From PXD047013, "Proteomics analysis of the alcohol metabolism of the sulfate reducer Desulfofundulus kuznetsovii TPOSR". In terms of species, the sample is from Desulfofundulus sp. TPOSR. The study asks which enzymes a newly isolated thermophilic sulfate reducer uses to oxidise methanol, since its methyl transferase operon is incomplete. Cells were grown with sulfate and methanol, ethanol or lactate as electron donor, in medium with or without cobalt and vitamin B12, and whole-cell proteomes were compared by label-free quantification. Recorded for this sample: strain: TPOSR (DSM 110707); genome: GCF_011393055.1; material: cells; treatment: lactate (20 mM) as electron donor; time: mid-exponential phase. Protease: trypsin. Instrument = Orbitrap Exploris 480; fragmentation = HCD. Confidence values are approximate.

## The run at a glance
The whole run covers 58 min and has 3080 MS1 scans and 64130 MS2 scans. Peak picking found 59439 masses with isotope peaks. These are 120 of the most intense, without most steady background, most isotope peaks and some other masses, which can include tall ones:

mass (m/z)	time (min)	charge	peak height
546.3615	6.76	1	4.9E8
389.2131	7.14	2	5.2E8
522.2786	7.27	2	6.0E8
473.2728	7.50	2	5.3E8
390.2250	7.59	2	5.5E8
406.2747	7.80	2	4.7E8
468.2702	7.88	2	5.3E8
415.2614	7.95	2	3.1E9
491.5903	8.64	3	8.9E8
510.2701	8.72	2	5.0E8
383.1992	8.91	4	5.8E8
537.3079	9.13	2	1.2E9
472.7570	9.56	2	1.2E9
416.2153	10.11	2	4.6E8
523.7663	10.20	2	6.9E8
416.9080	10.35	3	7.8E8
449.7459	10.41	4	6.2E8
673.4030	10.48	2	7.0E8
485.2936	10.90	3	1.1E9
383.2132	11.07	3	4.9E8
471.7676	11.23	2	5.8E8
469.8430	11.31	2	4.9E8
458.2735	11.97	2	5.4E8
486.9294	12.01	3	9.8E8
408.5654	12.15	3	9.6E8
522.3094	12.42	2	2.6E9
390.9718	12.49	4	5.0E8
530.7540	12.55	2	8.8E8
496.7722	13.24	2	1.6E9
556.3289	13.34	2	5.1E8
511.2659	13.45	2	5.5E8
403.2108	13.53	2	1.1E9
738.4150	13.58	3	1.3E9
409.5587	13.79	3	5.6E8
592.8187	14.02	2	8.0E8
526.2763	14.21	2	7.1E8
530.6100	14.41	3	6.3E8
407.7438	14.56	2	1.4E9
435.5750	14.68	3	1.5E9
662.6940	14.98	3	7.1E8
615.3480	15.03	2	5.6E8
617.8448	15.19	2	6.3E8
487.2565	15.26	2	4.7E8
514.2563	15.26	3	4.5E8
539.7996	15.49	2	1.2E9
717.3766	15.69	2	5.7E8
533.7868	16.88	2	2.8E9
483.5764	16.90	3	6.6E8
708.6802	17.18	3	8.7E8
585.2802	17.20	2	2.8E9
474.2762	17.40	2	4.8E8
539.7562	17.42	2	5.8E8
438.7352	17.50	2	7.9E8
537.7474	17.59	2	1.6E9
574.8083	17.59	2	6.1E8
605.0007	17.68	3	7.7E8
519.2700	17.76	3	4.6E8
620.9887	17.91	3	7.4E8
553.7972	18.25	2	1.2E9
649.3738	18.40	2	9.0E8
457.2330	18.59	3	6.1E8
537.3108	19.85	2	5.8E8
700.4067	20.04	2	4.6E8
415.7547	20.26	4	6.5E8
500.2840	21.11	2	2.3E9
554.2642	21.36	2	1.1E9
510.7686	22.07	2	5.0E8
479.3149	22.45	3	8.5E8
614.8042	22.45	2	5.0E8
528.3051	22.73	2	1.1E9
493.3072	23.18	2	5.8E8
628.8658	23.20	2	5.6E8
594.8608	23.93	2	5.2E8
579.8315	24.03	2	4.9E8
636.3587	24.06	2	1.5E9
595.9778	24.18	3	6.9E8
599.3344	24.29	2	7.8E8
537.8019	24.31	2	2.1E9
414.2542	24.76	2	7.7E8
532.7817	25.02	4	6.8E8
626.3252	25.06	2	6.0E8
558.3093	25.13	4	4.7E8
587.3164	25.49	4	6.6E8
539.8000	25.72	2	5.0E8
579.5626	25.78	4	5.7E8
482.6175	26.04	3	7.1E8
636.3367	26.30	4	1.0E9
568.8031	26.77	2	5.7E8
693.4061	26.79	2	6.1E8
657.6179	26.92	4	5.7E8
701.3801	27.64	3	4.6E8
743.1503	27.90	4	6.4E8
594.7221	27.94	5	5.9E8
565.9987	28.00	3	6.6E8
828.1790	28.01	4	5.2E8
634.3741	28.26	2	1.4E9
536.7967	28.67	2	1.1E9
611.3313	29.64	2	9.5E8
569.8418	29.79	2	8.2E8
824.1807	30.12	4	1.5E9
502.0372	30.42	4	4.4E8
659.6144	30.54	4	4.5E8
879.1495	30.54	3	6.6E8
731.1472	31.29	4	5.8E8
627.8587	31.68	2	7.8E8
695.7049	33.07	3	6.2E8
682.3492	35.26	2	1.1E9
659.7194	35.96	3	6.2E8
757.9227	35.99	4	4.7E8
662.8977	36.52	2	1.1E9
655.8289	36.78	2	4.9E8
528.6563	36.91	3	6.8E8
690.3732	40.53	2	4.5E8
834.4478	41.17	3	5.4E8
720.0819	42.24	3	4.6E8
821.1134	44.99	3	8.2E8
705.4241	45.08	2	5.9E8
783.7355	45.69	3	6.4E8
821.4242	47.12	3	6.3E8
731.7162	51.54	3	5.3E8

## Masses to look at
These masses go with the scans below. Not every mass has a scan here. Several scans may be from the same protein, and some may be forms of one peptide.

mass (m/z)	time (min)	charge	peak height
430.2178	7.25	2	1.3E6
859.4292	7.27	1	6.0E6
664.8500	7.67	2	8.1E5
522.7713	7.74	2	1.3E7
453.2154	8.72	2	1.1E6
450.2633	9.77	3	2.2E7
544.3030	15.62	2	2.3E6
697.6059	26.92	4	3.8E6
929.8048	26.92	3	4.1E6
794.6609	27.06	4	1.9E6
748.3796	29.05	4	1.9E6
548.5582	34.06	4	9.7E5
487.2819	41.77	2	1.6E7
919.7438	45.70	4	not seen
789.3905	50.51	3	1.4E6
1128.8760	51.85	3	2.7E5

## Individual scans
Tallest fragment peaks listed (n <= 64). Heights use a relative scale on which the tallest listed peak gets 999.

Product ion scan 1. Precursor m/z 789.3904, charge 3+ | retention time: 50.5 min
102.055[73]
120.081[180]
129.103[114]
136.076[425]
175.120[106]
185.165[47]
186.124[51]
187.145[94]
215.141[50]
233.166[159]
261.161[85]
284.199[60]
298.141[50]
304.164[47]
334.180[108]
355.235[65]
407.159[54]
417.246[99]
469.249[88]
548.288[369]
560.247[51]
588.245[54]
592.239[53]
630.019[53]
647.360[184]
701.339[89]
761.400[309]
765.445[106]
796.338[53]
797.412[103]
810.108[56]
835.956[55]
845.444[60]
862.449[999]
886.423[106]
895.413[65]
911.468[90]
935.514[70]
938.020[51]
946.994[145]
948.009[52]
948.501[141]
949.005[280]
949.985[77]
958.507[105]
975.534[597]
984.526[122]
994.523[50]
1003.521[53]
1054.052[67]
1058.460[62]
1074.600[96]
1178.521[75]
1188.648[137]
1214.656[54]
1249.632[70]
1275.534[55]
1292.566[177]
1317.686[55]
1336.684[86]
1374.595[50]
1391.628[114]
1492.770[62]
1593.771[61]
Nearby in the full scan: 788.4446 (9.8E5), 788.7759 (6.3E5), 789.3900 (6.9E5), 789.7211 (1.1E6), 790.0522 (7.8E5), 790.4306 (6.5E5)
Shortlist:
1) IGYYGFGQYENVITNVMLER [confident]
From: Quinone-modifying oxidoreductase subunit QmoA (SAMN02745219_03059, A0A1M6L541, Desulfofundulus thermosubterraneus)
Peak annotations:
102.055[73] (Imm-E)
120.081[180] (Imm-F)
129.103[114] (none)
136.076[425] (Imm-Y)
175.120[106] (y1)
185.165[47] (none)
186.124[51] (none)
187.145[94] (int IT-CO)
215.141[50] (int IT)
233.166[159] (none)
261.161[85] (none)
284.199[60] (none)
298.141[50] (none)
304.164[47] (y2)
334.180[108] (b3)
355.235[65] (none)
407.159[54] (int YEN)
417.246[99] (y3)
469.249[88] (none)
548.288[369] (y4)
560.247[51] (none)
588.245[54] (none)
592.239[53] (none)
630.019[53] (none)
647.360[184] (y5)
701.339[89] (b6)
761.400[309] (y6)
765.445[106] (none)
796.338[53] (none)
797.412[103] (none)
810.108[56] (none)
835.956[55] (none)
845.444[60] (none)
862.449[999] (y7)
886.423[106] (b8)
895.413[65] (none)
911.468[90] (none)
935.514[70] (none)
938.020[51] (none)
946.994[145] (none)
948.009[52] (none)
948.501[141] (none)
949.005[280] (none)
949.985[77] (none)
958.507[105] (y8-NH3)
975.534[597] (y8)
984.526[122] (none)
994.523[50] (none)
1003.521[53] (none)
1054.052[67] (none)
1058.460[62] (none)
1074.600[96] (y9)
1178.521[75] (b10)
1188.648[137] (y10)
1214.656[54] (none)
1249.632[70] (none)
1275.534[55] (b11-NH3)
1292.566[177] (b11)
1317.686[55] (y11)
1336.684[86] (none)
1374.595[50] (b12-NH3)
1391.628[114] (b12)
1492.770[62] (none)
1593.771[61] (none)

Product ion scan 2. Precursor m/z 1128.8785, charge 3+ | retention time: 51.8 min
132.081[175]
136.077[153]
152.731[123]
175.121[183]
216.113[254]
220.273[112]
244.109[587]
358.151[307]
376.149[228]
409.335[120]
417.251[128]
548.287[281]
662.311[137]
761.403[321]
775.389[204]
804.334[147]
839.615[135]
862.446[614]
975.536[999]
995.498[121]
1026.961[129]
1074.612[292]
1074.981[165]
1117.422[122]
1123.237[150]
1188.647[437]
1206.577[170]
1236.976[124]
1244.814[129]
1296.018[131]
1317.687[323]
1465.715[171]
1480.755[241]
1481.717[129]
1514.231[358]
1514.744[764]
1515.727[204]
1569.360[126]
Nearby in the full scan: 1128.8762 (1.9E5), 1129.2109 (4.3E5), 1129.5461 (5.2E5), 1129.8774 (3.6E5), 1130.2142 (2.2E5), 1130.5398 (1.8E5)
Relative to scan 1, this peptide measures about 1018.46 Da heavier. The peaks in common include scan 1's y3, y4, y6, y7, y8, y9, y10 and y11.
Shortlist:
1) GWNPYDASKIGYYGFGQYENVITNVMLER [confident]
From: Quinone-modifying oxidoreductase subunit QmoA (SAMN02745219_03059, A0A1M6L541, Desulfofundulus thermosubterraneus)
Peak annotations:
132.081[175] (none)
136.077[153] (Imm-Y)
152.731[123] (none)
175.121[183] (y1)
216.113[254] (a2)
220.273[112] (none)
244.109[587] (b2)
358.151[307] (b3)
376.149[228] (int PYD)
409.335[120] (none)
417.251[128] (y3)
548.287[281] (y4)
662.311[137] (none)
761.403[321] (y6)
775.389[204] (none)
804.334[147] (b7)
839.615[135] (none)
862.446[614] (y7)
975.536[999] (y8)
995.498[121] (none)
1026.961[129] (none)
1074.612[292] (y9)
1074.981[165] (none)
1117.422[122] (none)
1123.237[150] (none)
1188.647[437] (y10)
1206.577[170] (none)
1236.976[124] (none)
1244.814[129] (none)
1296.018[131] (none)
1317.687[323] (y11)
1465.715[171] (y25^2+)
1480.755[241] (y12)
1481.717[129] (none)
1514.231[358] (y26^2+)
1514.744[764] (y26^2+ isotope)
1515.727[204] (none)
1569.360[126] (none)

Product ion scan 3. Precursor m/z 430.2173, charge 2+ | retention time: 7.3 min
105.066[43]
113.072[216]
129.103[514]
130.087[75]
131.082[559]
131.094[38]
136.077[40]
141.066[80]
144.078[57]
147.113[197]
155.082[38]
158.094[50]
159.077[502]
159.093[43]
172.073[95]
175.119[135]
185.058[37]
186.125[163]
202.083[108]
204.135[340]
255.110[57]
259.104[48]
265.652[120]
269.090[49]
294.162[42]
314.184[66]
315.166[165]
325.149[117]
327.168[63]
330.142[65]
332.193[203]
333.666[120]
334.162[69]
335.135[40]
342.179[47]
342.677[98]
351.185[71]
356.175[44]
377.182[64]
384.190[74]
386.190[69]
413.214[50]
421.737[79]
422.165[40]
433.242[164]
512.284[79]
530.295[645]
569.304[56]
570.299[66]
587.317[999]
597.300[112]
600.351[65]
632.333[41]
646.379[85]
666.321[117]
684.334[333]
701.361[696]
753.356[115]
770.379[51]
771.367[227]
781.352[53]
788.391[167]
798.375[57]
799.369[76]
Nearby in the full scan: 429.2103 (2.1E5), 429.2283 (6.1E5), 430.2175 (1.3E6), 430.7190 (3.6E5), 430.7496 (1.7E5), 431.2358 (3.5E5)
Shortlist:
1) ASNGPTQGK [confident]
From: Quinone-modifying oxidoreductase subunit QmoA (SAMN02745219_03059, A0A1M6L541, Desulfofundulus thermosubterraneus)
Peak annotations:
105.066[43] (none)
113.072[216] (none)
129.103[514] (y1-H2O)
130.087[75] (y1-NH3)
131.082[559] (a2)
131.094[38] (none)
136.077[40] (none)
141.066[80] (b2-H2O)
144.078[57] (int NG-CO)
147.113[197] (y1)
155.082[38] (int GP)
158.094[50] (none)
159.077[502] (b2)
159.093[43] (none)
172.073[95] (int NG)
175.119[135] (none)
185.058[37] (none)
186.125[163] (y2-H2O)
202.083[108] (int SN)
204.135[340] (y2)
255.110[57] (b3-H2O)
259.104[48] (int SNG)
265.652[120] (y5^2+)
269.090[49] (none)
294.162[42] (y6^2+)
314.184[66] (y3-H2O)
315.166[165] (y3-NH3)
325.149[117] (none)
327.168[63] (int PTQ)
330.142[65] (b4)
332.193[203] (y3)
333.666[120] (none)
334.162[69] (none)
335.135[40] (none)
342.179[47] (y7-H2O^2+)
342.677[98] (none)
351.185[71] (y7^2+)
356.175[44] (none)
377.182[64] (none)
384.190[74] (int GPTQ)
386.190[69] (y8-NH3^2+)
413.214[50] (none)
421.737[79] (none)
422.165[40] (none)
433.242[164] (y4)
512.284[79] (y5-H2O)
530.295[645] (y5)
569.304[56] (y6-H2O)
570.299[66] (none)
587.317[999] (y6)
597.300[112] (none)
600.351[65] (none)
632.333[41] (none)
646.379[85] (none)
666.321[117] (none)
684.334[333] (y7-NH3)
701.361[696] (y7)
753.356[115] (none)
770.379[51] (y8-H2O)
771.367[227] (y8-NH3)
781.352[53] (none)
788.391[167] (y8)
798.375[57] (none)
799.369[76] (none)

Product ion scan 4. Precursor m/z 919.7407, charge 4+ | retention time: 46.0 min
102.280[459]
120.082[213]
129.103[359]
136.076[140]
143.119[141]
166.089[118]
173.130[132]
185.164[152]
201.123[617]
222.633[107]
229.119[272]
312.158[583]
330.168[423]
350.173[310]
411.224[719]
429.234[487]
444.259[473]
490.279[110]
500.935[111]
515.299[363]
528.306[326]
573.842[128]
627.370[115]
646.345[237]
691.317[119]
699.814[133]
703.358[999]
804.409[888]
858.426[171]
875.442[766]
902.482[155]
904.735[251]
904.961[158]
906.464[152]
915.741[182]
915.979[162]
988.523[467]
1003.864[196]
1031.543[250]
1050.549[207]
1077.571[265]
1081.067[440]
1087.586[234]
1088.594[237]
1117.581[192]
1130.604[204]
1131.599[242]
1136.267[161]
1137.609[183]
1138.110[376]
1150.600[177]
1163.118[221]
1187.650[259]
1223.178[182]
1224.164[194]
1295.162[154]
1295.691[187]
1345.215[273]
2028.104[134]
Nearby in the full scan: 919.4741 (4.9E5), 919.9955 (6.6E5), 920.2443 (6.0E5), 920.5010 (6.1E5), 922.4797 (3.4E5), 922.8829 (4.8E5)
Shortlist:
1) DLTVVVEDQETQKLMKEKFDLVVLATGMAPATR [confident]
From: Quinone-modifying oxidoreductase subunit QmoA (SAMN02745219_03059, A0A1M6L541, Desulfofundulus thermosubterraneus)
Peak annotations:
102.280[459] (none)
120.082[213] (Imm-F)
129.103[359] (none)
136.076[140] (none)
143.119[141] (none)
166.089[118] (none)
173.130[132] (none)
185.164[152] (none)
201.123[617] (a2)
222.633[107] (y4^2+)
229.119[272] (b2)
312.158[583] (b3-H2O)
330.168[423] (b3)
350.173[310] (none)
411.224[719] (b4-H2O)
429.234[487] (b4)
444.259[473] (y4)
490.279[110] (none)
500.935[111] (none)
515.299[363] (y5)
528.306[326] (b5)
573.842[128] (none)
627.370[115] (b6)
646.345[237] (y6)
691.317[119] (none)
699.814[133] (none)
703.358[999] (y7)
804.409[888] (y8)
858.426[171] (y9-NH3)
875.442[766] (y9)
902.482[155] (none)
904.735[251] (none)
904.961[158] (none)
906.464[152] (none)
915.741[182] (none)
915.979[162] (none)
988.523[467] (y10)
1003.864[196] (none)
1031.543[250] (none)
1050.549[207] (none)
1077.571[265] (none)
1081.067[440] (none)
1087.586[234] (y11)
1088.594[237] (y11 isotope)
1117.581[192] (none)
1130.604[204] (none)
1131.599[242] (b19^2+)
1136.267[161] (none)
1137.609[183] (none)
1138.110[376] (none)
1150.600[177] (none)
1163.118[221] (none)
1187.650[259] (y32^3+)
1223.178[182] (none)
1224.164[194] (y22^2+)
1295.162[154] (b22^2+)
1295.691[187] (none)
1345.215[273] (none)
2028.104[134] (none)

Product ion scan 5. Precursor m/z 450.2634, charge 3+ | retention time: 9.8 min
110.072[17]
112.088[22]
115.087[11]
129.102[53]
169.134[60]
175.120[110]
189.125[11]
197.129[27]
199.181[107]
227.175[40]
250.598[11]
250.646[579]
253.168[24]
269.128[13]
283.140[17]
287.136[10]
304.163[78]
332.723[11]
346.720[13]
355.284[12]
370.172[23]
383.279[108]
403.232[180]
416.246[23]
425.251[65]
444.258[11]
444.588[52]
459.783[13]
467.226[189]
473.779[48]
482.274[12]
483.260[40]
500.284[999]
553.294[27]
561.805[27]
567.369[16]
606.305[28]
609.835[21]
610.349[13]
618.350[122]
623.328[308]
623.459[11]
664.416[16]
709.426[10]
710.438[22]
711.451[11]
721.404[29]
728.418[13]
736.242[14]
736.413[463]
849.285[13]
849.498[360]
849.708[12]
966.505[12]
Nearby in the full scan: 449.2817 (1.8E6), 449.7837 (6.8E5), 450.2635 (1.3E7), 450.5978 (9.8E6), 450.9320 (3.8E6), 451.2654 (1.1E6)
Shortlist:
1) ILRPSD(-h2o)GKPVER [likely]
2) ILRPS(-h2o)DGKPVER [unlikely]
The peaks do not settle the modification site.
From: Quinone-modifying oxidoreductase subunit QmoA (SAMN02745219_03059, A0A1M6L541, Desulfofundulus thermosubterraneus)
Peak annotations (top candidate):
110.072[17] (none)
112.088[22] (Imm-R-NH3)
115.087[11] (none)
129.102[53] (none)
169.134[60] (int PV-CO)
175.120[110] (y1)
189.125[11] (none)
197.129[27] (int PV)
199.181[107] (a2)
227.175[40] (b2)
250.598[11] (none)
250.646[579] (y4^2+)
253.168[24] (none)
269.128[13] (none)
283.140[17] (int D(-h2o)GK)
287.136[10] (y2-NH3)
304.163[78] (y2)
332.723[11] (none)
346.720[13] (none)
355.284[12] (a3)
370.172[23] (int SD(-h2o)GK)
383.279[108] (b3)
403.232[180] (y3)
416.246[23] (b8-H2O^2+)
425.251[65] (b8^2+)
444.258[11] (p-H2O^3+)
444.588[52] (p-NH3^3+)
459.783[13] (none)
467.226[189] (int PSD(-h2o)GK)
473.779[48] (b9^2+)
482.274[12] (y4-H2O)
483.260[40] (y4-NH3)
500.284[999] (y4)
553.294[27] (y10-NH3^2+)
561.805[27] (y10^2+)
567.369[16] (b5)
606.305[28] (none)
609.835[21] (y11-NH3^2+)
610.349[13] (none)
618.350[122] (y11^2+)
623.328[308] (none)
623.459[11] (none)
664.416[16] (none)
709.426[10] (none)
710.438[22] (none)
711.451[11] (none)
721.404[29] (b7)
728.418[13] (none)
736.242[14] (none)
736.413[463] (none)
849.285[13] (none)
849.498[360] (b8)
849.708[12] (none)
966.505[12] (y9)

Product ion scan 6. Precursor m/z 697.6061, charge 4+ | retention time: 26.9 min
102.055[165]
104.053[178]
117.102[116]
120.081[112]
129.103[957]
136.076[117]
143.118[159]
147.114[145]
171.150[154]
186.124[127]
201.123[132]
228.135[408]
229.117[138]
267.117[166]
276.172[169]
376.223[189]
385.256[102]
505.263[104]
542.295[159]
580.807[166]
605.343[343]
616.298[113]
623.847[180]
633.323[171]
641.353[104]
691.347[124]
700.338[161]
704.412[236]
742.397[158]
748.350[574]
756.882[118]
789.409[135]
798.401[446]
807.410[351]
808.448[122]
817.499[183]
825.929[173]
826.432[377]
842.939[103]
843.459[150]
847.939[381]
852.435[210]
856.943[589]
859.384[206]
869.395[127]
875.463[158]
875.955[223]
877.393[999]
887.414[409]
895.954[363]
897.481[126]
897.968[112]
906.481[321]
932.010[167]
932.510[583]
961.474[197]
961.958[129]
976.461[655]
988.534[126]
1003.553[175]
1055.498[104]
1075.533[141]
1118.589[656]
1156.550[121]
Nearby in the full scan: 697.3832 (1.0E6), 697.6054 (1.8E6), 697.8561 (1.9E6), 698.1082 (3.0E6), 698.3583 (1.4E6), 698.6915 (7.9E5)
Shortlist:
1) GKAGDITEDPATKDLTVVVEDQETQK [confident]
From: Quinone-modifying oxidoreductase subunit QmoA (SAMN02745219_03059, A0A1M6L541, Desulfofundulus thermosubterraneus)
Peak annotations:
102.055[165] (Imm-E)
104.053[178] (none)
117.102[116] (none)
120.081[112] (b3-H2O^2+)
129.103[957] (y1-H2O)
136.076[117] (none)
143.118[159] (none)
147.114[145] (y1)
171.150[154] (none)
186.124[127] (b2)
201.123[132] (int TV)
228.135[408] (none)
229.117[138] (int DI)
267.117[166] (none)
276.172[169] (none)
376.223[189] (y3)
385.256[102] (none)
505.263[104] (y4)
542.295[159] (b6)
580.807[166] (none)
605.343[343] (none)
616.298[113] (y5-NH3)
623.847[180] (none)
633.323[171] (y5)
641.353[104] (none)
691.347[124] (none)
700.338[161] (b14^2+)
704.412[236] (none)
742.397[158] (none)
748.350[574] (y6)
756.882[118] (b15^2+)
789.409[135] (none)
798.401[446] (b16-H2O^2+)
807.410[351] (b16^2+)
808.448[122] (none)
817.499[183] (none)
825.929[173] (none)
826.432[377] (none)
842.939[103] (none)
843.459[150] (none)
847.939[381] (b17-H2O^2+)
852.435[210] (none)
856.943[589] (b17^2+)
859.384[206] (y7-H2O)
869.395[127] (b9-H2O)
875.463[158] (none)
875.955[223] (none)
877.393[999] (y7)
887.414[409] (b9)
895.954[363] (none)
897.481[126] (b18-H2O^2+)
897.968[112] (b18-NH3^2+)
906.481[321] (b18^2+)
932.010[167] (none)
932.510[583] (none)
961.474[197] (none)
961.958[129] (none)
976.461[655] (y8)
988.534[126] (none)
1003.553[175] (none)
1055.498[104] (b11)
1075.533[141] (y9)
1118.589[656] (none)
1156.550[121] (b12)

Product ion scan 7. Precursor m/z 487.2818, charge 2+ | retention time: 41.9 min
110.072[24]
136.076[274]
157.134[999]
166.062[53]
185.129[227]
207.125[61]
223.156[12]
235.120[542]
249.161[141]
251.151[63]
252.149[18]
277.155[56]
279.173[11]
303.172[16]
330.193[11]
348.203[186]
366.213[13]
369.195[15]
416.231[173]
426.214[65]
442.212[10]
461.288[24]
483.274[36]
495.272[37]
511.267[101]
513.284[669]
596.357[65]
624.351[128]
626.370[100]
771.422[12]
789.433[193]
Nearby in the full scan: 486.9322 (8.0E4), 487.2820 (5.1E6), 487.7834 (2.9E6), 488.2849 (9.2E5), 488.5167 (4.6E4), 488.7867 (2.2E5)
Shortlist:
1) AIYLPHLF [confident]
From: Quinone-modifying oxidoreductase subunit QmoA (SAMN02745219_03059, A0A1M6L541, Desulfofundulus thermosubterraneus)
Peak annotations:
110.072[24] (Imm-H)
136.076[274] (Imm-Y)
157.134[999] (a2)
166.062[53] (none)
185.129[227] (b2)
207.125[61] (int PH-CO)
223.156[12] (int HL-CO)
235.120[542] (int PH)
249.161[141] (int IY-CO)
251.151[63] (int HL)
252.149[18] (none)
277.155[56] (int IY)
279.173[11] (y2)
303.172[16] (none)
330.193[11] (none)
348.203[186] (b6^2+)
366.213[13] (none)
369.195[15] (none)
416.231[173] (y3)
426.214[65] (none)
442.212[10] (none)
461.288[24] (int LPHL)
483.274[36] (none)
495.272[37] (y4-H2O)
511.267[101] (int YLPH)
513.284[669] (y4)
596.357[65] (none)
624.351[128] (none)
626.370[100] (y5)
771.422[12] (none)
789.433[193] (y6)

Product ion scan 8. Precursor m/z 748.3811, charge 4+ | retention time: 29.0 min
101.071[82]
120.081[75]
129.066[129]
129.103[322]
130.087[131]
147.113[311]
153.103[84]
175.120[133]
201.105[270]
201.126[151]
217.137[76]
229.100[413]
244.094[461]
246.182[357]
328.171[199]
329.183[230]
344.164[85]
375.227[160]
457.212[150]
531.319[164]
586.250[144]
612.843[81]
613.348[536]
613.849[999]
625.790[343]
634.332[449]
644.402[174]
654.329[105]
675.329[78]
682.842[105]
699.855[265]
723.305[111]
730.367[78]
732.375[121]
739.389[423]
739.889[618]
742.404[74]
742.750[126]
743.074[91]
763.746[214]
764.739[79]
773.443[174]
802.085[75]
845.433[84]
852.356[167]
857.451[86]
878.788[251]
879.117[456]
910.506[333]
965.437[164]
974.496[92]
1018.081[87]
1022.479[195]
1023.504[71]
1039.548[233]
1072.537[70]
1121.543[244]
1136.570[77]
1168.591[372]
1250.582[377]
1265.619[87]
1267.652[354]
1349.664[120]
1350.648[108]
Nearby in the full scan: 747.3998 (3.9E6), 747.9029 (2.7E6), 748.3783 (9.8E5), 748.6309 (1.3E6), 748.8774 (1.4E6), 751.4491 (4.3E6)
Shortlist:
1) AGDITEDPATKDLTVVVEDQETQKLM(ox)K [probable]
From: Quinone-modifying oxidoreductase subunit QmoA (SAMN02745219_03059, A0A1M6L541, Desulfofundulus thermosubterraneus)
Peak annotations:
101.071[82] (a2)
120.081[75] (none)
129.066[129] (b2)
129.103[322] (y1-H2O)
130.087[131] (y1-NH3)
147.113[311] (y1)
153.103[84] (none)
175.120[133] (none)
201.105[270] (none)
201.126[151] (none)
217.137[76] (none)
229.100[413] (none)
244.094[461] (b3)
246.182[357] (none)
328.171[199] (none)
329.183[230] (none)
344.164[85] (none)
375.227[160] (none)
457.212[150] (none)
531.319[164] (none)
586.250[144] (none)
612.843[81] (none)
613.348[536] (none)
613.849[999] (none)
625.790[343] (none)
634.332[449] (none)
644.402[174] (none)
654.329[105] (none)
675.329[78] (none)
682.842[105] (y11^2+)
699.855[265] (none)
723.305[111] (none)
730.367[78] (none)
732.375[121] (y12^2+)
739.389[423] (none)
739.889[618] (none)
742.404[74] (none)
742.750[126] (none)
743.074[91] (none)
763.746[214] (y20^3+)
764.739[79] (none)
773.443[174] (none)
802.085[75] (y21^3+)
845.433[84] (none)
852.356[167] (none)
857.451[86] (none)
878.788[251] (y23^3+)
879.117[456] (y23^3+ isotope)
910.506[333] (none)
965.437[164] (none)
974.496[92] (none)
1018.081[87] (none)
1022.479[195] (none)
1023.504[71] (none)
1039.548[233] (none)
1072.537[70] (none)
1121.543[244] (none)
1136.570[77] (y9)
1168.591[372] (none)
1250.582[377] (none)
1265.619[87] (y10)
1267.652[354] (none)
1349.664[120] (none)
1350.648[108] (none)

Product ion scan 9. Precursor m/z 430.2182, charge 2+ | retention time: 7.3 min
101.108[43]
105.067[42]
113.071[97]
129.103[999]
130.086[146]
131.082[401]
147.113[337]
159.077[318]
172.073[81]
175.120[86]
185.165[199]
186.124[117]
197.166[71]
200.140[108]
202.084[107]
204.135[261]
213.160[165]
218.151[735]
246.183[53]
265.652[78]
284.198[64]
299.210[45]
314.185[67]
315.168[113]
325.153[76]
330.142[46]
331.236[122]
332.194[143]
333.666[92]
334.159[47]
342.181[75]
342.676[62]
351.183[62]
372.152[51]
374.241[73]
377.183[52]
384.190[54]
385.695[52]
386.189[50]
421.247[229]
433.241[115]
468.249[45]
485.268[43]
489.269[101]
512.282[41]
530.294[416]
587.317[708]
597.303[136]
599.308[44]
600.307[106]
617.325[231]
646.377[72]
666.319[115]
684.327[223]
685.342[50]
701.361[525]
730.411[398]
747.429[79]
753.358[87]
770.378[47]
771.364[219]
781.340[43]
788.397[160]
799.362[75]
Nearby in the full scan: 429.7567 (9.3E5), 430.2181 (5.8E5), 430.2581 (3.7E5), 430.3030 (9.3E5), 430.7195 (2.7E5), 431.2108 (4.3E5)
Same precursor as scan 3 and at about the same time. Recurring here: that scan's y3, y4, y5, y5^2+, y6, y7, y7^2+ and y8.
Shortlist:
1) ASNGPTQGK [confident]
From: Quinone-modifying oxidoreductase subunit QmoA (SAMN02745219_03059, A0A1M6L541, Desulfofundulus thermosubterraneus)
Peak annotations:
101.108[43] (Imm-K)
105.067[42] (none)
113.071[97] (none)
129.103[999] (y1-H2O)
130.086[146] (y1-NH3)
131.082[401] (a2)
147.113[337] (y1)
159.077[318] (b2)
172.073[81] (int NG)
175.120[86] (none)
185.165[199] (none)
186.124[117] (y2-H2O)
197.166[71] (none)
200.140[108] (none)
202.084[107] (int SN)
204.135[261] (y2)
213.160[165] (none)
218.151[735] (none)
246.183[53] (none)
265.652[78] (y5^2+)
284.198[64] (none)
299.210[45] (none)
314.185[67] (y3-H2O)
315.168[113] (y3-NH3)
325.153[76] (none)
330.142[46] (b4)
331.236[122] (none)
332.194[143] (y3)
333.666[92] (none)
334.159[47] (none)
342.181[75] (y7-H2O^2+)
342.676[62] (none)
351.183[62] (y7^2+)
372.152[51] (none)
374.241[73] (none)
377.183[52] (none)
384.190[54] (int GPTQ)
385.695[52] (y8-H2O^2+)
386.189[50] (y8-NH3^2+)
421.247[229] (none)
433.241[115] (y4)
468.249[45] (none)
485.268[43] (none)
489.269[101] (none)
512.282[41] (y5-H2O)
530.294[416] (y5)
587.317[708] (y6)
597.303[136] (none)
599.308[44] (none)
600.307[106] (none)
617.325[231] (none)
646.377[72] (none)
666.319[115] (none)
684.327[223] (y7-NH3)
685.342[50] (none)
701.361[525] (y7)
730.411[398] (none)
747.429[79] (none)
753.358[87] (none)
770.378[47] (y8-H2O)
771.364[219] (y8-NH3)
781.340[43] (none)
788.397[160] (y8)
799.362[75] (none)

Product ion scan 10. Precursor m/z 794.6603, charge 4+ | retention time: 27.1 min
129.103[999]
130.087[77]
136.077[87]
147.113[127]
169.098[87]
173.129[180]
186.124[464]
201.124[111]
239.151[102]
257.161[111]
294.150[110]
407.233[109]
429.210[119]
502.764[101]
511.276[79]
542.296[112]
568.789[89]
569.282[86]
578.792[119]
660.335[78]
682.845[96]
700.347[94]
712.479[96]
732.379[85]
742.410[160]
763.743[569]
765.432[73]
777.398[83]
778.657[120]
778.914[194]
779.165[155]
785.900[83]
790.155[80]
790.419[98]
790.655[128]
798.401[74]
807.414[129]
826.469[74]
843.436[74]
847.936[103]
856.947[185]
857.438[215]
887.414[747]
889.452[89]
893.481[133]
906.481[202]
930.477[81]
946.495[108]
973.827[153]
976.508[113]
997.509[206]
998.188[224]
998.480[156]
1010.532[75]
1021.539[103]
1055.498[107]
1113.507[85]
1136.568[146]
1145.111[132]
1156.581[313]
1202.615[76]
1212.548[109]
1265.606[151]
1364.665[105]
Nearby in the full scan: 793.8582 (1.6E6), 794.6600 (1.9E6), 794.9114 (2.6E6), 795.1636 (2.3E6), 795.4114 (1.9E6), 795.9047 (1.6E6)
Compared with scan 8, the neutral mass is about 185.12 Da heavier. Recurring here: that scan's y1, y9, y10, y11^2+, y12^2+ and y20^3+. Shifted by that mass: scan 8's b3 to 429.210 (b5 here).
Shortlist:
1) GKAGDITEDPATKDLTVVVEDQETQKLM(ox)K [confident]
From: Quinone-modifying oxidoreductase subunit QmoA (SAMN02745219_03059, A0A1M6L541, Desulfofundulus thermosubterraneus)
Peak annotations:
129.103[999] (y1-H2O)
130.087[77] (y1-NH3)
136.077[87] (none)
147.113[127] (y1)
169.098[87] (b2-NH3)
173.129[180] (int TV-CO)
186.124[464] (b2)
201.124[111] (int TV)
239.151[102] (b3-H2O)
257.161[111] (b3)
294.150[110] (y2)
407.233[109] (y3)
429.210[119] (b5)
502.764[101] (y8-NH3^2+)
511.276[79] (y8^2+)
542.296[112] (b6)
568.789[89] (y9^2+)
569.282[86] (none)
578.792[119] (none)
660.335[78] (none)
682.845[96] (y11^2+)
700.347[94] (b14^2+)
712.479[96] (none)
732.379[85] (y12^2+)
742.410[160] (none)
763.743[569] (y20^3+)
765.432[73] (none)
777.398[83] (none)
778.657[120] (p-CH4SO^4+)
778.914[194] (p-CH4SO^4+ isotope)
779.165[155] (p-CH4SO^4+ 2nd isotope)
785.900[83] (none)
790.155[80] (p-H2O^4+)
790.419[98] (none)
790.655[128] (none)
798.401[74] (b16-H2O^2+)
807.414[129] (b16^2+)
826.469[74] (none)
843.436[74] (none)
847.936[103] (b17-H2O^2+)
856.947[185] (b17^2+)
857.438[215] (none)
887.414[747] (b9)
889.452[89] (none)
893.481[133] (y7)
906.481[202] (b18^2+)
930.477[81] (none)
946.495[108] (y16^2+)
973.827[153] (y26^3+)
976.508[113] (none)
997.509[206] (y27^3+)
998.188[224] (none)
998.480[156] (none)
1010.532[75] (y17^2+)
1021.539[103] (y8)
1055.498[107] (b11)
1113.507[85] (none)
1136.568[146] (y9)
1145.111[132] (y20^2+)
1156.581[313] (none)
1202.615[76] (y21^2+)
1212.548[109] (none)
1265.606[151] (y10)
1364.665[105] (y11)

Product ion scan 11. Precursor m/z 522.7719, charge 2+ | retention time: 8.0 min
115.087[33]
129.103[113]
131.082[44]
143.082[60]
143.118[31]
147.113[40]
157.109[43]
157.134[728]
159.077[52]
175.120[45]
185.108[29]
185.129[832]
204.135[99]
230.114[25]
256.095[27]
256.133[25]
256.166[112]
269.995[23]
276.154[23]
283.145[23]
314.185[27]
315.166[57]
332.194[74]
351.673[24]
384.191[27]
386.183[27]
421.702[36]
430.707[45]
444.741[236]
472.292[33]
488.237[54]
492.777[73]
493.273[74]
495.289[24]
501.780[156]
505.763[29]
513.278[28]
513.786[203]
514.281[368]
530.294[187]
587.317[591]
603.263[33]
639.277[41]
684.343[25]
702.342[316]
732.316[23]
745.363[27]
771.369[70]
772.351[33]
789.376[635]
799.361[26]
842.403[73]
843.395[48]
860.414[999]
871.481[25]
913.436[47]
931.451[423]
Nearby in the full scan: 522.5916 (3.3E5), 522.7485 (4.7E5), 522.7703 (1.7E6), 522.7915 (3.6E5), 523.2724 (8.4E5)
Against scan 9, the neutral mass is about 185.11 Da heavier. Shared peaks include scan 9's y1, y2, y3, y5 and y6.
Shortlist:
1) LAASN(deam)GPTQGK [confident]
From: Quinone-modifying oxidoreductase subunit QmoA (SAMN02745219_03059, A0A1M6L541, Desulfofundulus thermosubterraneus)
Peak annotations:
115.087[33] (int AA-CO)
129.103[113] (y1-H2O)
131.082[44] (int AS-CO)
143.082[60] (int AA)
143.118[31] (none)
147.113[40] (y1)
157.109[43] (none)
157.134[728] (a2)
159.077[52] (int AS)
175.120[45] (none)
185.108[29] (none)
185.129[832] (b2)
204.135[99] (y2)
230.114[25] (int TQ)
256.095[27] (none)
256.133[25] (none)
256.166[112] (b3)
269.995[23] (none)
276.154[23] (none)
283.145[23] (none)
314.185[27] (y3-H2O)
315.166[57] (y3-NH3)
332.194[74] (y3)
351.673[24] (y7^2+)
384.191[27] (int GPTQ)
386.183[27] (y8-H2O^2+)
421.702[36] (y9-H2O^2+)
430.707[45] (y9^2+)
444.741[236] (none)
472.292[33] (none)
488.237[54] (none)
492.777[73] (none)
493.273[74] (none)
495.289[24] (none)
501.780[156] (none)
505.763[29] (none)
513.278[28] (none)
513.786[203] (none)
514.281[368] (none)
530.294[187] (y5)
587.317[591] (y6)
603.263[33] (none)
639.277[41] (none)
684.343[25] (none)
702.342[316] (y7)
732.316[23] (none)
745.363[27] (none)
771.369[70] (y8-H2O)
772.351[33] (y8-NH3)
789.376[635] (y8)
799.361[26] (none)
842.403[73] (y9-H2O)
843.395[48] (y9-NH3)
860.414[999] (y9)
871.481[25] (none)
913.436[47] (y10-H2O)
931.451[423] (y10)

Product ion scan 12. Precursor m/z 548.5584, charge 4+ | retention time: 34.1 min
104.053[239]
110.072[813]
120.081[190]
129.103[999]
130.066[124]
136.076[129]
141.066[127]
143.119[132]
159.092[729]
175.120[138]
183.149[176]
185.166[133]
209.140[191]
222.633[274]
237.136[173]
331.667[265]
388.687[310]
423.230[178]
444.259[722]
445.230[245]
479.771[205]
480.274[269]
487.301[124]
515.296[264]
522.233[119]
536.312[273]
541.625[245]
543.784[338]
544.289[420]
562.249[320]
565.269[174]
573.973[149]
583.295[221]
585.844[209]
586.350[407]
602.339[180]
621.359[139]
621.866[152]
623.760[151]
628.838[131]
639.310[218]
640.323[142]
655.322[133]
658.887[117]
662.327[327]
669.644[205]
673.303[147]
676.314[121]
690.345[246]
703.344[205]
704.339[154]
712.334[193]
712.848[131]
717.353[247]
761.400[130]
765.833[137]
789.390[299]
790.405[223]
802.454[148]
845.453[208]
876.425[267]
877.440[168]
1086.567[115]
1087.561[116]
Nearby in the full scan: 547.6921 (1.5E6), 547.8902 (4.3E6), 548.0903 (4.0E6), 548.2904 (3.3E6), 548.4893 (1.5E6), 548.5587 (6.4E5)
Compared with scan 4, the neutral mass is about 1484.73 Da lighter. Shared peaks include scan 4's y4, y4^2+ and y5.
Shortlist:
1) LMKEKFDLVVLATGMAPATR [probable]
From: Quinone-modifying oxidoreductase subunit QmoA (SAMN02745219_03059, A0A1M6L541, Desulfofundulus thermosubterraneus)
Peak annotations:
104.053[239] (Imm-M)
110.072[813] (none)
120.081[190] (Imm-F)
129.103[999] (none)
130.066[124] (none)
136.076[129] (none)
141.066[127] (none)
143.119[132] (none)
159.092[729] (none)
175.120[138] (y1)
183.149[176] (none)
185.166[133] (none)
209.140[191] (none)
222.633[274] (y4^2+)
237.136[173] (none)
331.667[265] (none)
388.687[310] (none)
423.230[178] (none)
444.259[722] (y4)
445.230[245] (none)
479.771[205] (none)
480.274[269] (none)
487.301[124] (none)
515.296[264] (y5)
522.233[119] (none)
536.312[273] (none)
541.625[245] (none)
543.784[338] (none)
544.289[420] (none)
562.249[320] (none)
565.269[174] (none)
573.973[149] (none)
583.295[221] (none)
585.844[209] (none)
586.350[407] (none)
602.339[180] (none)
621.359[139] (none)
621.866[152] (none)
623.760[151] (none)
628.838[131] (none)
639.310[218] (none)
640.323[142] (none)
655.322[133] (none)
658.887[117] (b11^2+)
662.327[327] (none)
669.644[205] (none)
673.303[147] (none)
676.314[121] (none)
690.345[246] (none)
703.344[205] (none)
704.339[154] (none)
712.334[193] (none)
712.848[131] (none)
717.353[247] (none)
761.400[130] (none)
765.833[137] (none)
789.390[299] (none)
790.405[223] (none)
802.454[148] (none)
845.453[208] (none)
876.425[267] (none)
877.440[168] (none)
1086.567[115] (none)
1087.561[116] (none)
Looks chimeric with: HVDSTVHLFEKWGLPIWKDENGK (5+), giving b2 237.136, y5 562.249, b6 639.310, y6 690.345, y7 876.425, y9 1086.567

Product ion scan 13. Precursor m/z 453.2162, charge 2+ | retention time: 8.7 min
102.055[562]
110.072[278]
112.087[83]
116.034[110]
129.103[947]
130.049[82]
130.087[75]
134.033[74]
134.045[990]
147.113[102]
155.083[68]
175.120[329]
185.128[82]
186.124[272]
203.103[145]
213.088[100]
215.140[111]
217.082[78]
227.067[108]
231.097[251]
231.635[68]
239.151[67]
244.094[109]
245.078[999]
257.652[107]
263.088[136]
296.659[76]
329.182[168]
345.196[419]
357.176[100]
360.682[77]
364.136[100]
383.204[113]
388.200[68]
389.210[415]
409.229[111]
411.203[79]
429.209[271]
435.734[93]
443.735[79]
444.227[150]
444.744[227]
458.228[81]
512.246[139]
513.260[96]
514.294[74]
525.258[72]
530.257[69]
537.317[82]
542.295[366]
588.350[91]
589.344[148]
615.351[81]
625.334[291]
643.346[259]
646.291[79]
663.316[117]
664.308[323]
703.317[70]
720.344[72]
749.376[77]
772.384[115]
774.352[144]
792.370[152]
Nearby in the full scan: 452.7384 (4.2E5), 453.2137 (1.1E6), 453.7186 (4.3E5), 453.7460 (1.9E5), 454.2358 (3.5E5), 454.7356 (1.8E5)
Relative to scan 10, the neutral mass is about 2270.19 Da lighter. Recurring here: scan 10's b2, b5 and b6.
Shortlist:
1) GKAGDITED [confident]
From: Quinone-modifying oxidoreductase subunit QmoA (SAMN02745219_03059, A0A1M6L541, Desulfofundulus thermosubterraneus)
Peak annotations:
102.055[562] (Imm-E)
110.072[278] (none)
112.087[83] (none)
116.034[110] (y1-H2O)
129.103[947] (none)
130.049[82] (none)
130.087[75] (none)
134.033[74] (none)
134.045[990] (y1)
147.113[102] (none)
155.083[68] (none)
175.120[329] (none)
185.128[82] (none)
186.124[272] (b2)
203.103[145] (none)
213.088[100] (none)
215.140[111] (none)
217.082[78] (none)
227.067[108] (none)
231.097[251] (none)
231.635[68] (none)
239.151[67] (b3-H2O)
244.094[109] (int AGD)
245.078[999] (y2-H2O)
257.652[107] (none)
263.088[136] (y2)
296.659[76] (none)
329.182[168] (none)
345.196[419] (none)
357.176[100] (int AGDI)
360.682[77] (none)
364.136[100] (y3)
383.204[113] (none)
388.200[68] (none)
389.210[415] (none)
409.229[111] (none)
411.203[79] (b5-H2O)
429.209[271] (b5)
435.734[93] (none)
443.735[79] (none)
444.227[150] (none)
444.744[227] (none)
458.228[81] (none)
512.246[139] (none)
513.260[96] (none)
514.294[74] (none)
525.258[72] (none)
530.257[69] (none)
537.317[82] (none)
542.295[366] (b6)
588.350[91] (none)
589.344[148] (none)
615.351[81] (a7)
625.334[291] (b7-H2O)
643.346[259] (b7)
646.291[79] (none)
663.316[117] (none)
664.308[323] (none)
703.317[70] (none)
720.344[72] (none)
749.376[77] (none)
772.384[115] (b8)
774.352[144] (none)
792.370[152] (none)

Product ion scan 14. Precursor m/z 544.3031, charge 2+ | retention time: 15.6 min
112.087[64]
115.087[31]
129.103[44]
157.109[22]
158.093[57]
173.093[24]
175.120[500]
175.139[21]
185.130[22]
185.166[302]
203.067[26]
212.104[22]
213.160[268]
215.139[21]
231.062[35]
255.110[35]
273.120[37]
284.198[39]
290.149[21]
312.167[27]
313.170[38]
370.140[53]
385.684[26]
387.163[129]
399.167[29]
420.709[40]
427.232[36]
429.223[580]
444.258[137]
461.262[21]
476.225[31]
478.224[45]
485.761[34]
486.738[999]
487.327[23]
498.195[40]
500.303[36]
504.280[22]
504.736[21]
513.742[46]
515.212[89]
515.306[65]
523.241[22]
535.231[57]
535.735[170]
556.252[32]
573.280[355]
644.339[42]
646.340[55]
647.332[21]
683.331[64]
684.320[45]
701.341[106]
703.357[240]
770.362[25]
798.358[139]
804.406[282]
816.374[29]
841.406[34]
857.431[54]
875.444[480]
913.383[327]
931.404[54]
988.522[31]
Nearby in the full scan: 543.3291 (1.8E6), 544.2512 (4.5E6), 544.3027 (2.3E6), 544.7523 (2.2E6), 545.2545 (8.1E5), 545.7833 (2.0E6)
Compared with scan 4, the neutral mass is about 2588.34 Da lighter. The peaks in common include scan 4's y4, y6, y7, y8, y9 and y10.
Shortlist:
1) VLATGMAPATR [confident]
From: Quinone-modifying oxidoreductase subunit QmoA (SAMN02745219_03059, A0A1M6L541, Desulfofundulus thermosubterraneus)
Peak annotations:
112.087[64] (Imm-R-NH3)
115.087[31] (none)
129.103[44] (none)
157.109[22] (y1-H2O)
158.093[57] (y1-NH3)
173.093[24] (int AT)
175.120[500] (y1)
175.139[21] (none)
185.130[22] (int LA)
185.166[302] (a2)
203.067[26] (none)
212.104[22] (none)
213.160[268] (b2)
215.139[21] (none)
231.062[35] (none)
255.110[35] (none)
273.120[37] (none)
284.198[39] (b3)
290.149[21] (none)
312.167[27] (none)
313.170[38] (none)
370.140[53] (none)
385.684[26] (none)
387.163[129] (none)
399.167[29] (none)
420.709[40] (none)
427.232[36] (y4-NH3)
429.223[580] (y9-H2O^2+)
444.258[137] (y4)
461.262[21] (none)
476.225[31] (none)
478.224[45] (none)
485.761[34] (y10-H2O^2+)
486.738[999] (none)
487.327[23] (none)
498.195[40] (none)
500.303[36] (none)
504.280[22] (none)
504.736[21] (none)
513.742[46] (none)
515.212[89] (none)
515.306[65] (none)
523.241[22] (none)
535.231[57] (none)
535.735[170] (none)
556.252[32] (none)
573.280[355] (none)
644.339[42] (b7)
646.340[55] (y6)
647.332[21] (none)
683.331[64] (none)
684.320[45] (none)
701.341[106] (none)
703.357[240] (y7)
770.362[25] (none)
798.358[139] (none)
804.406[282] (y8)
816.374[29] (none)
841.406[34] (none)
857.431[54] (y9-H2O)
875.444[480] (y9)
913.383[327] (none)
931.404[54] (none)
988.522[31] (y10)

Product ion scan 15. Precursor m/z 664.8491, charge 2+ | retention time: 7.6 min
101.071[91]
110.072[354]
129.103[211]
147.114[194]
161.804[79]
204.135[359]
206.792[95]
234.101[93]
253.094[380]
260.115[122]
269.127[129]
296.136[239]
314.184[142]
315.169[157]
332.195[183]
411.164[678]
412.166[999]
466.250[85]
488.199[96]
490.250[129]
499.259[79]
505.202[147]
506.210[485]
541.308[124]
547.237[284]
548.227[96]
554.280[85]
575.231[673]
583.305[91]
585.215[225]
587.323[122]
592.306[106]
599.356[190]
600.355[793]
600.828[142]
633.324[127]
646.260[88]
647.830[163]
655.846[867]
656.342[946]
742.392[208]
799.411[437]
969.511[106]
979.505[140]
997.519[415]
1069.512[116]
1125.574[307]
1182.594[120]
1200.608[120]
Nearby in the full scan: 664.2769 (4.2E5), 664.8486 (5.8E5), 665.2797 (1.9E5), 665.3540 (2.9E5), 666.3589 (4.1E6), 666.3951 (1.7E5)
Compared with scan 9, the neutral mass is about 469.26 Da heavier. Recurring here: that scan's y1, y2, y3 and y6. Moved by the same mass: that scan's b4 to 799.411 (b8 here).
Shortlist:
1) ERLAASNGPTQGK [confident]
From: Quinone-modifying oxidoreductase subunit QmoA (SAMN02745219_03059, A0A1M6L541, Desulfofundulus thermosubterraneus)
Peak annotations:
101.071[91] (Imm-Q)
110.072[354] (none)
129.103[211] (y1-H2O)
147.114[194] (y1)
161.804[79] (none)
204.135[359] (y2)
206.792[95] (none)
234.101[93] (none)
253.094[380] (none)
260.115[122] (none)
269.127[129] (b2-NH3)
296.136[239] (none)
314.184[142] (y3-H2O)
315.169[157] (y3-NH3)
332.195[183] (y3)
411.164[678] (none)
412.166[999] (none)
466.250[85] (none)
488.199[96] (none)
490.250[129] (b10-H2O^2+)
499.259[79] (b10^2+)
505.202[147] (none)
506.210[485] (none)
541.308[124] (b5)
547.237[284] (none)
548.227[96] (none)
554.280[85] (b11-H2O^2+)
575.231[673] (none)
583.305[91] (none)
585.215[225] (none)
587.323[122] (y6)
592.306[106] (none)
599.356[190] (none)
600.355[793] (none)
600.828[142] (none)
633.324[127] (none)
646.260[88] (none)
647.830[163] (none)
655.846[867] (p-H2O^2+)
656.342[946] (p-NH3^2+)
742.392[208] (b7)
799.411[437] (b8)
969.511[106] (none)
979.505[140] (b10-H2O)
997.519[415] (b10)
1069.512[116] (none)
1125.574[307] (b11)
1182.594[120] (b12)
1200.608[120] (none)

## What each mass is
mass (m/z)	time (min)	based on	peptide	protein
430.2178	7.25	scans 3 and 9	ASNGPTQGK	Quinone-modifying oxidoreductase subunit QmoA (A0A1M6L541)
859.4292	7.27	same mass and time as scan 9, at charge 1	ASNGPTQGK	Quinone-modifying oxidoreductase subunit QmoA (A0A1M6L541)
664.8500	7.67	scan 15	ERLAASNGPTQGK	Quinone-modifying oxidoreductase subunit QmoA (A0A1M6L541)
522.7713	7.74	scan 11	LAASN(deam)GPTQGK	Quinone-modifying oxidoreductase subunit QmoA (A0A1M6L541)
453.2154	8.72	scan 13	GKAGDITED	Quinone-modifying oxidoreductase subunit QmoA (A0A1M6L541)
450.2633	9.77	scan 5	ILRPSD(-h2o)GKPVER (site uncertain)	Quinone-modifying oxidoreductase subunit QmoA (A0A1M6L541)
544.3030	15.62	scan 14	VLATGMAPATR	Quinone-modifying oxidoreductase subunit QmoA (A0A1M6L541)
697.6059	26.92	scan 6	GKAGDITEDPATKDLTVVVEDQETQK	Quinone-modifying oxidoreductase subunit QmoA (A0A1M6L541)
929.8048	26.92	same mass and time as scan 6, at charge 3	GKAGDITEDPATKDLTVVVEDQETQK	Quinone-modifying oxidoreductase subunit QmoA (A0A1M6L541)
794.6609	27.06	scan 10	GKAGDITEDPATKDLTVVVEDQETQKLM(ox)K	Quinone-modifying oxidoreductase subunit QmoA (A0A1M6L541)
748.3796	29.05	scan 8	AGDITEDPATKDLTVVVEDQETQKLM(ox)K	Quinone-modifying oxidoreductase subunit QmoA (A0A1M6L541)
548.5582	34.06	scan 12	LMKEKFDLVVLATGMAPATR	Quinone-modifying oxidoreductase subunit QmoA (A0A1M6L541)
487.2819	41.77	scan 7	AIYLPHLF	Quinone-modifying oxidoreductase subunit QmoA (A0A1M6L541)
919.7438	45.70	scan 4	DLTVVVEDQETQKLMKEKFDLVVLATGMAPATR	Quinone-modifying oxidoreductase subunit QmoA (A0A1M6L541)
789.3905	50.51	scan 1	IGYYGFGQYENVITNVMLER	Quinone-modifying oxidoreductase subunit QmoA (A0A1M6L541)
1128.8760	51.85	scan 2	GWNPYDASKIGYYGFGQYENVITNVMLER	Quinone-modifying oxidoreductase subunit QmoA (A0A1M6L541)

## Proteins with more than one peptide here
- Scans 1, 2, 3, 4, 5, 6, 7, 8, 9, 10, 11, 12, 13, 14 and 15: 14 peptides of Quinone-modifying oxidoreductase subunit QmoA (SAMN02745219_03059, A0A1M6L541, Desulfofundulus thermosubterraneus). These scans cover residues 132-139, 188-239 and 312-357 of its 413 residues.